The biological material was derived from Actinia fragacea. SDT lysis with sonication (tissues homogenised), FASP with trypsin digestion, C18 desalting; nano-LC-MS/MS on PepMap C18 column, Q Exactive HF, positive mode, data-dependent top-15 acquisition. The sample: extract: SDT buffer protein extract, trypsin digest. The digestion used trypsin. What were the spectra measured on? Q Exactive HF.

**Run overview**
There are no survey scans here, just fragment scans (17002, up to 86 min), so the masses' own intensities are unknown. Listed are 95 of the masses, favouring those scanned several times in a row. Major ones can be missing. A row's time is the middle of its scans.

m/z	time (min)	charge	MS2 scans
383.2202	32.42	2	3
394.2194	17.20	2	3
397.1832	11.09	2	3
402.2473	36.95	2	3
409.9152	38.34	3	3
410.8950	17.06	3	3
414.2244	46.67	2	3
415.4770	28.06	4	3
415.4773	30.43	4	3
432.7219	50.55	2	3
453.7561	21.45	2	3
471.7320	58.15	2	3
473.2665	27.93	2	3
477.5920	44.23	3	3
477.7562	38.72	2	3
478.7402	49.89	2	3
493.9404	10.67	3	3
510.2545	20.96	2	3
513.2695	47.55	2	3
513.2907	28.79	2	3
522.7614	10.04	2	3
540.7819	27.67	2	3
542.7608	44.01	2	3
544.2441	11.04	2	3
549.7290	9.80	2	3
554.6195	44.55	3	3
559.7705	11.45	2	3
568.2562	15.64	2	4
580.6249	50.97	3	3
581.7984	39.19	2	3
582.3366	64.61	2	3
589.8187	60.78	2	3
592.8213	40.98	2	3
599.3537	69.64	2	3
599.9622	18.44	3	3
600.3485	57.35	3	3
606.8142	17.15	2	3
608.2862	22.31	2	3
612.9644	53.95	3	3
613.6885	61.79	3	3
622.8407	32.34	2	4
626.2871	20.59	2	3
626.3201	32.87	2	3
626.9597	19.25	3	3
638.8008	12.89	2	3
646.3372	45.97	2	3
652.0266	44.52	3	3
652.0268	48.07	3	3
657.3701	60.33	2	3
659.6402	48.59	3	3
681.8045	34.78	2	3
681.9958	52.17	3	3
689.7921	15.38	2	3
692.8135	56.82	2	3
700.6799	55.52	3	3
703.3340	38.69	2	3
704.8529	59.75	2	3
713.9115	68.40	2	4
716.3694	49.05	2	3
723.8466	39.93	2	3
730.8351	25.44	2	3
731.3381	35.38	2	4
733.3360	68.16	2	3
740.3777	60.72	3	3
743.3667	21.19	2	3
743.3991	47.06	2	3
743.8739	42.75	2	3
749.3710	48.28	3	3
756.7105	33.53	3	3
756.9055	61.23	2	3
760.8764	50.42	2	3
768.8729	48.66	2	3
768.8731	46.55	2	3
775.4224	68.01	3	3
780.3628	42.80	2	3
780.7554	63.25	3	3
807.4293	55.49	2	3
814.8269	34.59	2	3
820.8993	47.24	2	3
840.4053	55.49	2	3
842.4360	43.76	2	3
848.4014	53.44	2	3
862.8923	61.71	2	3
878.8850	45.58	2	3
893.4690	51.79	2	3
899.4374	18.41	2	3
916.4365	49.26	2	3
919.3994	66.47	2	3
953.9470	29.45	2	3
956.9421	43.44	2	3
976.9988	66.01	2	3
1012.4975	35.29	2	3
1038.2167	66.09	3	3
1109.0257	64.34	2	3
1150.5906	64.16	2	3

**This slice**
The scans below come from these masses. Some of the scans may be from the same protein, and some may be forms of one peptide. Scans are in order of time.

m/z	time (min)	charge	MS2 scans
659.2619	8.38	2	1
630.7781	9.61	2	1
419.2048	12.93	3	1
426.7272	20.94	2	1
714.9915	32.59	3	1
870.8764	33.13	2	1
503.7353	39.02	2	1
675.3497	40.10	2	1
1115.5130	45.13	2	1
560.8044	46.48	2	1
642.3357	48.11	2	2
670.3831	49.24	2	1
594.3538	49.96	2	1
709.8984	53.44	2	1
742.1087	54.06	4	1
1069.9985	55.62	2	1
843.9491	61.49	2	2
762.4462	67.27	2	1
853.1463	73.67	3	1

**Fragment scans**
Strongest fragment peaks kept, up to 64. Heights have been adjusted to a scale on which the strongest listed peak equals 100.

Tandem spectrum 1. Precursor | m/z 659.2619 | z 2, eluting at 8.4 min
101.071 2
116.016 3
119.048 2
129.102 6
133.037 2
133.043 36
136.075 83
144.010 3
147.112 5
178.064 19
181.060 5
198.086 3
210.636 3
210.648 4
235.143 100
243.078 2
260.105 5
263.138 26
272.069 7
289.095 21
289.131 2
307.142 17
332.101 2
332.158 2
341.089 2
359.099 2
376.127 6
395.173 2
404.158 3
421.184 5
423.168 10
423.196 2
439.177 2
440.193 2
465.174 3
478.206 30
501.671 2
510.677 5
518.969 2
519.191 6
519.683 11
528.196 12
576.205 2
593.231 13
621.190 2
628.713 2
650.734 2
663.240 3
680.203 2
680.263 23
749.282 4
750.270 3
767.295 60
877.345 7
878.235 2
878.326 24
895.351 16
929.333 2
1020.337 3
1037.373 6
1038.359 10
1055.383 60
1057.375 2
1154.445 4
Peaks accounted for: imm(Q) 101.071, y1-H2O 129.102, imm(C(cam)) 133.043, imm(Y) 136.075, y1 147.112, a2 235.143, int VC[Carbamidomethyl] 260.105, b2 263.138, int C[Carbamidomethyl]Q 289.095, y2-H2O 289.131, y2 307.142, int GNC[Carbamidomethyl] 332.101, int C[Carbamidomethyl]QS 376.127, a3 395.173, y3-NH3 404.158, y3 421.184, b3 423.168, y8-H2O++ 439.177, y4 478.206, y9-H2O++ 519.191, y9-NH3++ 519.683, y9++ 528.196, y5-NH3 576.205, y5 593.231, y6-NH3 663.240, y6 680.263, y7-H2O 749.282, y7-NH3 750.270, y7 767.295, y8-H2O 877.345, y8-NH3 878.326, y8 895.351, y9-H2O 1037.373, y9-NH3 1038.359, y9 1055.383, y10 1154.445
ID: YVC[Carbamidomethyl]QSSDGNC[Carbamidomethyl]K - 0.99

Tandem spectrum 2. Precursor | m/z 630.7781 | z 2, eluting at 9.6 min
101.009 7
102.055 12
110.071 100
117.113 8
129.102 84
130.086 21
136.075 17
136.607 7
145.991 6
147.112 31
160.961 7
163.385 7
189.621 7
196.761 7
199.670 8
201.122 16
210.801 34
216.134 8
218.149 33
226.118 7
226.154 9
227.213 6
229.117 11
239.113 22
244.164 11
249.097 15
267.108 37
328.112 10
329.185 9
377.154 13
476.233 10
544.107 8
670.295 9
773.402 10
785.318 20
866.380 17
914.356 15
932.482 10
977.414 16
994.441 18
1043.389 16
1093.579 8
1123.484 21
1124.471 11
Peaks accounted for: imm(E) 102.055, imm(H) 110.071, y1-H2O 129.102, y1-NH3 130.086, y1 147.112, y2-NH3 201.122, y2 218.149, a2 239.113, b2-H2O 249.097, b2 267.108, b3-H2O 377.154, y4 476.233, b5 670.295, b6 785.318, y7 866.380, b7 914.356, y8-NH3 977.414, y8 994.441, y9 1123.484
ID: HEQFQDEEAK - 0.99

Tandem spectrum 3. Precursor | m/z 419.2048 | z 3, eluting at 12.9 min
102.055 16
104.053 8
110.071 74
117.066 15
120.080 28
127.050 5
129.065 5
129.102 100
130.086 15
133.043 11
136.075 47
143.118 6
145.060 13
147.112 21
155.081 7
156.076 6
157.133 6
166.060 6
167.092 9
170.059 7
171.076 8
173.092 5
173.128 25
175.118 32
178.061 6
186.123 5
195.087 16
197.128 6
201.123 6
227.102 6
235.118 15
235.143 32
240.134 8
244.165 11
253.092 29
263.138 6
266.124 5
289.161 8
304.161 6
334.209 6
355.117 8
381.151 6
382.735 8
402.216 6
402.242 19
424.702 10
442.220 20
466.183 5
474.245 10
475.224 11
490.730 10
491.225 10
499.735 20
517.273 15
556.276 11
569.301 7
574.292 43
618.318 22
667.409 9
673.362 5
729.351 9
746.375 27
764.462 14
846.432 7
Peaks accounted for: imm(H) 110.071, a2 117.066, b2-H2O 127.050, b2 145.060, y1 175.118, b3-H2O 240.134, y2 289.161, int DHQ 381.151, y3 402.242, y7++ 442.220, b9-H2O++ 475.224, y8-H2O++ 490.730, y8-NH3++ 491.225, y8++ 499.735, y4 517.273, y9++ 556.276, y5 618.318, y6-NH3 729.351, y6 746.375
ID: GSIDHQTDLNR - 0.99

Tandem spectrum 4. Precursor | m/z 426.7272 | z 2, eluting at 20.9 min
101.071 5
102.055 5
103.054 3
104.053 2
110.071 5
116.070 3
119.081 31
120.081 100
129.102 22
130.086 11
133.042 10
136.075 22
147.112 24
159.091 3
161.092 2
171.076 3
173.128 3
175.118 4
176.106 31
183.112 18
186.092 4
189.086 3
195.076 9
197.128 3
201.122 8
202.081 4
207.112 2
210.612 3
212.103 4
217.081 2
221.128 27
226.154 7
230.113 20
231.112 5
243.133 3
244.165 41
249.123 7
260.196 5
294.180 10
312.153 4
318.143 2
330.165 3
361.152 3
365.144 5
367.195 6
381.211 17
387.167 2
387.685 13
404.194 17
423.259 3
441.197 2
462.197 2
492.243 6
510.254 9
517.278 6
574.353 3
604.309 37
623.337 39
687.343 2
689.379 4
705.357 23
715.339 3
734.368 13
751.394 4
Peaks accounted for: imm(Q) 101.071, imm(E) 102.055, imm(F) 120.081, y1-H2O 129.102, y1-NH3 130.086, y1 147.112, b2-H2O 212.103, b2 230.113, y2 294.180, int LES-H2O 312.153, int LES 330.165, y6-H2O++ 367.195, y3 381.211, y4-H2O 492.243, y4 510.254, y5 623.337, y6-NH3 734.368, y6 751.394
ID: TQLESFK - 0.99

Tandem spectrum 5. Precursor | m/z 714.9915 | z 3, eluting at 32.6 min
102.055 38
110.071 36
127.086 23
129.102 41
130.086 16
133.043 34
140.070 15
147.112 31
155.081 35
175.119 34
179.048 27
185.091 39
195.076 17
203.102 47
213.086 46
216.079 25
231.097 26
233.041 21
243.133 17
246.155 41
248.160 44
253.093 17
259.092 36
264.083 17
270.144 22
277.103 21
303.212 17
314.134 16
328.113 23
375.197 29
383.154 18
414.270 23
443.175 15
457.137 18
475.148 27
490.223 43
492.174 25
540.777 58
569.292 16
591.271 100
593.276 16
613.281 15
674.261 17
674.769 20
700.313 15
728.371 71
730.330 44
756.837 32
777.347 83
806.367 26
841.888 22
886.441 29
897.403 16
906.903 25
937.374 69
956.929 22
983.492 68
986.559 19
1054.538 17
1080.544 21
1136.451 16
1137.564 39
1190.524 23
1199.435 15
Peaks accounted for: a1 102.055, imm(H) 110.071, y1-H2O 129.102, y1-NH3 130.086, y1 147.112, a2 203.102, b2-H2O 213.086, b2 231.097, y2 248.160, b3-H2O 314.134, b4-H2O 443.175, y5 593.276, b6-H2O 613.281, y6 730.330, y13++ 756.837, y14++ 806.367, y15++ 841.888, y16-H2O++ 897.403, y17++ 956.929, y10 1190.524
ID: ETTEAVNHAESMIHDTETK - 0.99

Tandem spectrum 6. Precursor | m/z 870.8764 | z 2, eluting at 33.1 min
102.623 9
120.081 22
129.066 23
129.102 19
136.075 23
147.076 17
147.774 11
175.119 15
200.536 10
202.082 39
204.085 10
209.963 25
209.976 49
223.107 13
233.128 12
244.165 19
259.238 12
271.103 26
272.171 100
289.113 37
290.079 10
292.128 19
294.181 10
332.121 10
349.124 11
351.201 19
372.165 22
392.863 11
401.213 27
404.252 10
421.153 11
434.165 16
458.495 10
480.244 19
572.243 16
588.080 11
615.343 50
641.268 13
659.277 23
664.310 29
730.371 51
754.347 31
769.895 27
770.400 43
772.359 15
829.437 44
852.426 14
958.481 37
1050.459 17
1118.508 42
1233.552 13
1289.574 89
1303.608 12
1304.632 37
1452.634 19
Peaks accounted for: imm(Y) 136.075, y1 175.119, b2 202.082, b3-H2O 271.103, y2 272.171, b3 289.113, int C[Carbamidomethyl]E 290.079, y3 401.213, b4-H2O 434.165, y5 615.343, y6 730.371, y7 829.437, y8 958.481, y9 1118.508, y11 1289.574, y12 1452.634
ID: SNSYGNC[Carbamidomethyl]EVDTIEPR - 0.99

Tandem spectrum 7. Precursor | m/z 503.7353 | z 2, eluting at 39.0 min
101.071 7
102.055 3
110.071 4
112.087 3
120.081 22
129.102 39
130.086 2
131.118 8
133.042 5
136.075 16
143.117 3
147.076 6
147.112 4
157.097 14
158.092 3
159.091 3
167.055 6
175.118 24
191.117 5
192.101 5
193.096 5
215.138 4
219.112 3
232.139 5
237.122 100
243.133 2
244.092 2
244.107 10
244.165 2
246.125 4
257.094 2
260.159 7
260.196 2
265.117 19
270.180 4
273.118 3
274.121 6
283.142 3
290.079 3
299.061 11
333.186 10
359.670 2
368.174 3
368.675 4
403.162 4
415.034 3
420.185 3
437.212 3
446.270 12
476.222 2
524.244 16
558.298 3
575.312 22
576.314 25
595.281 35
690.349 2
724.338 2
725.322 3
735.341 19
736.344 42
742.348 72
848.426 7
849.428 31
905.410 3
Peaks accounted for: imm(R-NH3) 112.087, imm(F) 120.081, imm(Y) 136.075, y1-NH3 158.092, y1 175.118, int FA-CO 191.117, int FA 219.112, a2 237.122, b2 265.117, y2-NH3 273.118, y3-NH3 420.185, y3 437.212, y4 524.244, y5 595.281, y6-H2O 724.338, y6-NH3 725.322, y6 742.348, y7 905.410
ID: TYFASFDR - 0.99
Likely also present: GVLC[Carbamidomethyl]ELTGR [z=2] - b2 157.097, y2 232.139, b3 270.180, y3 333.186, y4 446.270, y5 575.312, y6 735.341, y7 848.426

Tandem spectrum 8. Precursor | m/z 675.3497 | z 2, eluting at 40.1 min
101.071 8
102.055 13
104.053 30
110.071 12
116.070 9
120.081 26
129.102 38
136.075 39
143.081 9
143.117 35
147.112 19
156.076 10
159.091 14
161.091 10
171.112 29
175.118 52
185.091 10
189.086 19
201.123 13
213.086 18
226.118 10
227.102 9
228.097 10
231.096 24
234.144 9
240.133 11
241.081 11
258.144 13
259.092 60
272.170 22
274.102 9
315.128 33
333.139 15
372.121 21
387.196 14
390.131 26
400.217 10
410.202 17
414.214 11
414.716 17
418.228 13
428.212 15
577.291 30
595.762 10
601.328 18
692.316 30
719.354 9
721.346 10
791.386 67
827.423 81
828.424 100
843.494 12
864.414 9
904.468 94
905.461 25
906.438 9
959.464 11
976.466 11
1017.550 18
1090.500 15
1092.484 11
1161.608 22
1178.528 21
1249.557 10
Peaks accounted for: a2 161.091, y1 175.118, b2 189.086, b3-H2O 228.097, int GSI-H2O 240.133, int GSI 258.144, b4-H2O 315.128, b4 333.139, b5-H2O 428.212, y5 577.291, y6 692.316, y7 791.386, y8 904.468, y9 1017.550, y11 1161.608
ID: STGSIIVDSSLDR - 0.99

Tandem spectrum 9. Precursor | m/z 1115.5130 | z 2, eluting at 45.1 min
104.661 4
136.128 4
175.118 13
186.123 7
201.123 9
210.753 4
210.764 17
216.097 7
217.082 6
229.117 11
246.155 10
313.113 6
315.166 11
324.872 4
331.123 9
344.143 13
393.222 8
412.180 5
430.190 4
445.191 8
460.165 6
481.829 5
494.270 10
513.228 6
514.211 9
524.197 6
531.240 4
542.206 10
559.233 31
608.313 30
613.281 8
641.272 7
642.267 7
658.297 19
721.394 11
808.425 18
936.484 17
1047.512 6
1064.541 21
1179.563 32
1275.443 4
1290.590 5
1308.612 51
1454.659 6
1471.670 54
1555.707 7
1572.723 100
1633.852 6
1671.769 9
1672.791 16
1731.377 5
Peaks accounted for: y1 175.118, a2 201.123, int TN 216.097, int DT 217.082, b2 229.117, y2 246.155, int DTN-H2O 313.113, int TNV 315.166, int DTN 331.123, b3 344.143, y3 393.222, int DTNV 430.190, b4 445.191, int EDTN 460.165, y4 494.270, a5 531.240, b5-NH3 542.206, b5 559.233, y5 608.313, b6-NH3 641.272, b6 658.297, y6 721.394, y7 808.425, y8 936.484, y9-NH3 1047.512, y9 1064.541, y10 1179.563, y11-H2O 1290.590, y11 1308.612, y12-NH3 1454.659, y12 1471.670, y13-NH3 1555.707, y13 1572.723
ID: VEDTNVTYEDQQSINTFAR - 0.99

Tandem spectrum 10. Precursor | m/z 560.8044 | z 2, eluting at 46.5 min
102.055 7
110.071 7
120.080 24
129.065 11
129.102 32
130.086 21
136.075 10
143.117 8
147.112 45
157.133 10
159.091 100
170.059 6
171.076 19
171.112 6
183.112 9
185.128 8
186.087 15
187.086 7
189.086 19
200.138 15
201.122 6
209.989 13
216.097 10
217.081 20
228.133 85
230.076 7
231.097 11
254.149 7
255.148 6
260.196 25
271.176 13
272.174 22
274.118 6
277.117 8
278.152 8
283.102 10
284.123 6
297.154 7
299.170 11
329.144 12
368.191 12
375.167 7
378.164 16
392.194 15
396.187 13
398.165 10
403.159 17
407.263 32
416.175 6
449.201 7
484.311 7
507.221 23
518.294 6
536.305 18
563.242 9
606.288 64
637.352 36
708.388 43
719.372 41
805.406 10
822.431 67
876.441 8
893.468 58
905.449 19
Peaks accounted for: imm(E) 102.055, imm(F) 120.080, y1-H2O 129.102, y1-NH3 130.086, int GL-CO 143.117, y1 147.112, int LA-CO 157.133, int GL 171.112, int LA 185.128, int AN 186.087, a3 200.138, b3 228.133, int TE 231.097, y2 260.196, a4 271.176, int EF 277.117, b4 299.170, int TEF 378.164, b5-NH3 396.187, y3 407.263, int NATE 416.175, int ATEF 449.201, y4-H2O 518.294, y4 536.305, y5 637.352, y6 708.388, y7-NH3 805.406, y7 822.431, y8-NH3 876.441, y8 893.468
ID: GGLANATEFLK - 0.99

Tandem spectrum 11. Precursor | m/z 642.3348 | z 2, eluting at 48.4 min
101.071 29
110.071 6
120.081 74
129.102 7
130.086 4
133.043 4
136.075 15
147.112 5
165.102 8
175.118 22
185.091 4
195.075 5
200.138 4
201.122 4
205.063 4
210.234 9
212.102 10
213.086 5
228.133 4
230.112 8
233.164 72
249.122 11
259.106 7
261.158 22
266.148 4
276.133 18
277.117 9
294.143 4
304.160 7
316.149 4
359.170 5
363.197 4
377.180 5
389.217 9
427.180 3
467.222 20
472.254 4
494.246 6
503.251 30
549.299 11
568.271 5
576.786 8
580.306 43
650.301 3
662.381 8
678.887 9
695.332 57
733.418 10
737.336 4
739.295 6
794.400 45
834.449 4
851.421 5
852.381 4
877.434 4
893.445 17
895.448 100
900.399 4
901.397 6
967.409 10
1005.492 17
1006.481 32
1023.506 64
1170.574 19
Peaks accounted for: imm(F) 120.081, y1-H2O 129.102, y1-NH3 130.086, y1 147.112, int VT 201.122, int TAG-H2O 212.102, int TAG 230.112, int FT 249.122, y2 261.158, y4 389.217, b4 467.222, y5-H2O 472.254, b6 695.332, b7 794.400, b8-H2O 877.434, b8 895.448, b10-H2O 1005.492, b10 1023.506
ID: FFTAVEVTAGNK - 0.35; else EFIC[Carbamidomethyl]ALSVTSR with an M+1 precursor - 0.25

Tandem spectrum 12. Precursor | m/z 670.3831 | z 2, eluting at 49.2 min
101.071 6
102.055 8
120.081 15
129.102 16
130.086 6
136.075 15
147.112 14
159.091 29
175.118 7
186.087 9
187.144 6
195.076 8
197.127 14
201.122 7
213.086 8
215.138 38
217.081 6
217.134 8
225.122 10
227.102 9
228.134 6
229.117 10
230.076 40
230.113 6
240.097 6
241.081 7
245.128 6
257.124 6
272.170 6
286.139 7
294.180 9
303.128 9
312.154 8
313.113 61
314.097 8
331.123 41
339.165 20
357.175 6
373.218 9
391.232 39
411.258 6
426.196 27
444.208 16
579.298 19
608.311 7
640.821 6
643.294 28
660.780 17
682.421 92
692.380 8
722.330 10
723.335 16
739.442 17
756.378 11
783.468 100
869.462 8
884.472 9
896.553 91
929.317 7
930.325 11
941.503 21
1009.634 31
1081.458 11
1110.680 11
Peaks accounted for: no ion series assigned
ID: no reliable match

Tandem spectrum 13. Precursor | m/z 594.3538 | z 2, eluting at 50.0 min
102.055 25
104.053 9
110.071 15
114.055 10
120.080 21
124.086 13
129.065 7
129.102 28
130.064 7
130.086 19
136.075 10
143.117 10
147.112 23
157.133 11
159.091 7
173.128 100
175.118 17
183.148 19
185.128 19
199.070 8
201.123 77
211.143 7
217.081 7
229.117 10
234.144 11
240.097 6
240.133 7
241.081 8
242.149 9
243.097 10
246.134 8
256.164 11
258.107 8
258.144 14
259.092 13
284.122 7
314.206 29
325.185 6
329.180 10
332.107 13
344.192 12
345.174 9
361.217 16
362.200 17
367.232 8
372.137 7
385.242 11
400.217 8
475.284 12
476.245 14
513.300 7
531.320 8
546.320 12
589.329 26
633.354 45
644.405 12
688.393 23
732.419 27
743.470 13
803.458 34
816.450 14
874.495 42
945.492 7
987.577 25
Peaks accounted for: y1-H2O 129.102, y1-NH3 130.086, y1 147.112, int LA-CO 157.133, a2 173.128, int LA 185.128, b2 201.123, y2 234.144, int AVS-H2O 240.133, int IQ 242.149, int LAA 256.164, int AVS 258.144, b3 314.206, int IQS 329.180, y3-H2O 344.192, y3-NH3 345.174, y3 362.200, b4-H2O 367.232, b4 385.242, int SAIQ 400.217, y4 475.284, y5 546.320, y6 633.354, y7 732.419, y8 803.458, y9 874.495, y10 987.577
ID: SILAAVSAIQSK - 0.99

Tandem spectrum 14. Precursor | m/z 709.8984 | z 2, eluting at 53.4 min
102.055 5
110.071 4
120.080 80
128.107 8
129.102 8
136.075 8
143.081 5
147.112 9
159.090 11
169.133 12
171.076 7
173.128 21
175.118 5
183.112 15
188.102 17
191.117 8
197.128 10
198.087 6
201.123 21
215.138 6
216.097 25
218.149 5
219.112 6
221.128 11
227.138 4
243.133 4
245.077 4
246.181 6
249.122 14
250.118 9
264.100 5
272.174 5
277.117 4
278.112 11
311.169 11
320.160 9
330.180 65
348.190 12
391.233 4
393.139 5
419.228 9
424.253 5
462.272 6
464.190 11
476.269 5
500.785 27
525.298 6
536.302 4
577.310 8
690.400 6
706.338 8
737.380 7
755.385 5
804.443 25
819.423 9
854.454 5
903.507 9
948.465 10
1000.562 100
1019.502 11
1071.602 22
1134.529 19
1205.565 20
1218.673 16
Peaks accounted for: imm(E) 102.055, imm(F) 120.080, y1-H2O 129.102, y1 147.112, int PV-CO 169.133, a2 173.128, b2-H2O 183.112, int FA-CO 191.117, int PV 197.128, b2 201.123, int LT 215.138, int FA 219.112, int TF-CO 221.128, y2 246.181, int TF 249.122, int PVN 311.169, int TFA 320.160, b3-H2O 330.180, b3 348.190, a4 391.233, b4 419.228, int PVNL 424.253, y4 476.269, y9++ 500.785, int PVNLT 525.298, y10++ 536.302, y5 577.310, y6 690.400, y7 804.443, y8 903.507, y9 1000.562, y10 1071.602, y11 1218.673
ID: VTFAPVNLTTEVK - 0.99

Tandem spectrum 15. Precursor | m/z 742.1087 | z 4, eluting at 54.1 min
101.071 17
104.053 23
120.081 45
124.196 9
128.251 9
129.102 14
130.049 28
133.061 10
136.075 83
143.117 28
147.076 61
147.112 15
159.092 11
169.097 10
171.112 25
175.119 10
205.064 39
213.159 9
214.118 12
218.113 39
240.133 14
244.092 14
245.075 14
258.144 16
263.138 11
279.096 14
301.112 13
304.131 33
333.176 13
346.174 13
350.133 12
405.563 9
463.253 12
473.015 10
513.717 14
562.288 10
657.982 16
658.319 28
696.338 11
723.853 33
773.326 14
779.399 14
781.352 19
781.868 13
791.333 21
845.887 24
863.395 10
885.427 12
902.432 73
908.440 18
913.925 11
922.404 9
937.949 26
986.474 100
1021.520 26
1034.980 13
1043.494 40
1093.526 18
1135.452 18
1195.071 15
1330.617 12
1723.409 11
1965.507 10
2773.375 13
Peaks accounted for: imm(Q) 101.071, imm(F) 120.081, y1-H2O 129.102, imm(Y) 136.075, a2 143.117, y1 147.112, int PA 169.097, b2 171.112, int VN 214.118, int DQ 244.092, int ED 245.075, y2-NH3 258.144, int YD 279.096, int DQG 301.112, int AYD 350.133, y16+++ 657.982, y16+++ 13C 658.319, y11++ 723.853, b7 781.352, y13++ 845.887, b8-NH3 863.395, y14++ 902.432, y15++ 937.949, y16++ 986.474, y17-NH3++ 1034.980, y17++ 1043.494, y20++ 1195.071
ID: VAYDQGFVNPALEDIREEEEEEKQK - 0.90

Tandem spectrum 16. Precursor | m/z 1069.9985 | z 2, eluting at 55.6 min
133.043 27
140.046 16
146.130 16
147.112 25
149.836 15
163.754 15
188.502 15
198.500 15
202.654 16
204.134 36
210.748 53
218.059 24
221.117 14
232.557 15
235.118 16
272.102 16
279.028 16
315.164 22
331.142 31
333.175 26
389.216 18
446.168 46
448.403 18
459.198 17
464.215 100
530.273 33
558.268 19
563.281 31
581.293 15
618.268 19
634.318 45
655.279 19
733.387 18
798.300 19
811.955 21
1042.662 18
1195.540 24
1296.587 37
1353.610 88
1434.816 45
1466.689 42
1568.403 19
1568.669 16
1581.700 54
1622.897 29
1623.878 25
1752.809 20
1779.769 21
Peaks accounted for: imm(C(cam)) 133.043, y1 147.112, y2 204.134, int C[Carbamidomethyl]G 218.059, y3-H2O 315.164, int AVC[Carbamidomethyl] 331.142, y3 333.175, int C[Carbamidomethyl]GID 446.168, y4 464.215, a6 530.273, b6 558.268, y5 563.281, y6 634.318, b7-H2O 655.279, y7 733.387, y11 1195.540, y12 1296.587, y13 1353.610, y14 1466.689
ID: GAVC[Carbamidomethyl]GIDLGTTNSC[Carbamidomethyl]VAVMEGK - 0.99

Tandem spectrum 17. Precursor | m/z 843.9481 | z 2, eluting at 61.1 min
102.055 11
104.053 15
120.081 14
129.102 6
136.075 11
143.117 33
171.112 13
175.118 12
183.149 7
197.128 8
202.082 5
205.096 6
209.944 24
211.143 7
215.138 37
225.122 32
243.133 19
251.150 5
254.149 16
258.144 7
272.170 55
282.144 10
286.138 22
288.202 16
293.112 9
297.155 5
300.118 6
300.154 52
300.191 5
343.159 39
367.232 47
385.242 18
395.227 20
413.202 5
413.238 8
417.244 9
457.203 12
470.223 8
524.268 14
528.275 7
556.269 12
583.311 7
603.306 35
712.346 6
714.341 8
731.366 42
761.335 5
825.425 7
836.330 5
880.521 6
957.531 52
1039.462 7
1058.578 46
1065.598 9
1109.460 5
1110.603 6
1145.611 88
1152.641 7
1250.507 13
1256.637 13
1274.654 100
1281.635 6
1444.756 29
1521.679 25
Peaks accounted for: a1 102.055, int LG-CO 143.117, int LG 171.112, y1 175.118, a2 215.138, b2-H2O 225.122, b2 243.133, b3-H2O 282.144, y2 288.202, b3 300.154, a4 385.242, b4-H2O 395.227, b4 413.238, y3 417.244, b5-H2O 524.268, y4-H2O 528.275, y5 603.306, b7-H2O 712.346, y6-NH3 714.341, y6 731.366, b8-H2O 825.425, y8 957.531, y9 1058.578, y10 1145.611, y11-H2O 1256.637, y11 1274.654, y13 1444.756
ID: ELGIESTIIQGEELR - 0.75

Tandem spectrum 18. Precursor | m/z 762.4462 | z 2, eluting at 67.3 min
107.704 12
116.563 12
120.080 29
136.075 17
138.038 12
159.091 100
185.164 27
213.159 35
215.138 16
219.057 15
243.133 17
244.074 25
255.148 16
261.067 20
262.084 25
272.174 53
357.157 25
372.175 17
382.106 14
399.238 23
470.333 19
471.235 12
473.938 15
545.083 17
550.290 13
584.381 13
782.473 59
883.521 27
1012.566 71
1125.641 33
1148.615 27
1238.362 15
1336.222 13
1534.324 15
Peaks accounted for: imm(W) 159.091, a2 185.164, b2 213.159, int IE-CO 215.138, int IE 243.133, b3 399.238, y4 470.333, y5 584.381, y7 782.473, y8 883.521, y9 1012.566, y10 1125.641
ID: IVWIETPTNPLLK - 0.99

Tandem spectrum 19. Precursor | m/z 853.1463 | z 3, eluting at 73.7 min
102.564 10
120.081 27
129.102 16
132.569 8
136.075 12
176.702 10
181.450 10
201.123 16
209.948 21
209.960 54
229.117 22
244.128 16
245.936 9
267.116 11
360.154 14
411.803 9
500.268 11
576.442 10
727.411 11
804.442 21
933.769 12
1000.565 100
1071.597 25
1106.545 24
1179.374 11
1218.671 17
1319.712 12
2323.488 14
Against scan 14, this peptide measures about 1138.63 Da heavier. The peaks in common include scan 14's y7, y9, y10 and y11.
Peaks accounted for: imm(F) 120.081, y1-H2O 129.102, a2 201.123, b2 229.117, b5 500.268, y7 804.442, y9 1000.565, y10 1071.597, y11 1218.671, y12 1319.712
ID: VETGILKPGMLVTFAPVNLTTEVK - 0.90

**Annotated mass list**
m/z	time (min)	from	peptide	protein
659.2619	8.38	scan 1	YVC[Carbamidomethyl]QSSDGNC[Carbamidomethyl]K	CD59 glycoprotein-like (A0A6P8HMV9)
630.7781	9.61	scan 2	HEQFQDEEAK	Titin-like isoform X1 (A0A6P8HUC3)
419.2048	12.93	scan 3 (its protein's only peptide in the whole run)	GSIDHQTDLNR	SLAIN motif-containing protein 2-like isoform X1 (A0A6P8HEW2) (rests on one peptide)
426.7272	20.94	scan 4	TQLESFK	Dynactin subunit 2-B-like (A0A6P8IH23)
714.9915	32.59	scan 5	ETTEAVNHAESMIHDTETK	Stress-70 protein, mitochondrial-like (A0A6P8HYV7)
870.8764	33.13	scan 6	SNSYGNC[Carbamidomethyl]EVDTIEPR	Titin-like isoform X1 (A0A6P8HUC3)
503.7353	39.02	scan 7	TYFASFDR	Calmodulin-like (A0A6P8IDX1)
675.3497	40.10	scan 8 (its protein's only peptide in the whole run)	STGSIIVDSSLDR	Cadherin-23-like (A0A6P8J3I1) (rests on one peptide)
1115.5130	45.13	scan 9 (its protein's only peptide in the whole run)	VEDTNVTYEDQQSINTFAR	Prefoldin subunit 4 (A0A6P8HBZ4) (rests on one peptide)
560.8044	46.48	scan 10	GGLANATEFLK	cystathionine gamma-lyase (A0A6P8HG42)
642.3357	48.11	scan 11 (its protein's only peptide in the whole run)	FFTAVEVTAGNK (only a guess)	Structural maintenance of chromosomes protein (A0A6P8IKN2), if the peptide is right (rests on one peptide)
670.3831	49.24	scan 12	not assigned	-
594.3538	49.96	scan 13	SILAAVSAIQSK	Dynactin subunit 2-B-like (A0A6P8IH23)
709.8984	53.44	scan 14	VTFAPVNLTTEVK	Elongation factor 1-alpha (A0A6P8HMH9)
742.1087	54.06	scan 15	VAYDQGFVNPALEDIREEEEEEKQK	Titin-like isoform X1 (A0A6P8HUC3)
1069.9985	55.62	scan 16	GAVC[Carbamidomethyl]GIDLGTTNSC[Carbamidomethyl]VAVMEGK	Stress-70 protein, mitochondrial-like (A0A6P8HYV7)
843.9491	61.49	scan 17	ELGIESTIIQGEELR (uncertain)	-
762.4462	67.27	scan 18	IVWIETPTNPLLK	cystathionine gamma-lyase (A0A6P8HG42)
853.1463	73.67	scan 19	VETGILKPGMLVTFAPVNLTTEVK	Elongation factor 1-alpha (A0A6P8HMH9)

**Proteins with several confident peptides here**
- Scans 2, 6 and 15: 3 peptides of Titin-like isoform X1 (LOC116296175, A0A6P8HUC3, Actinia tenebrosa). These scans cover residues 672-681, 1381-1395 and 3006-3030 of its 3754 residues.
- Scans 4 and 13: 2 peptides of Dynactin subunit 2-B-like (LOC116301145, A0A6P8IH23, Actinia tenebrosa). These scans cover residues 180-186 and 255-266 of its 405 residues.
- Scans 5 and 16: 2 peptides of Stress-70 protein, mitochondrial-like (LOC116296580, A0A6P8HYV7, Actinia tenebrosa). These scans cover residues 56-76 and 517-535 of its 626 residues.
- Scans 10 and 18: 2 peptides of cystathionine gamma-lyase (LOC116290948, A0A6P8HG42, Actinia tenebrosa). These scans cover residues 151-163 and 318-328 of its 400 residues.
- Scans 14 and 19: 2 peptides of Elongation factor 1-alpha (LOC116294151, A0A6P8HMH9, Actinia tenebrosa). These scans cover residues 276-299 of its 471 residues.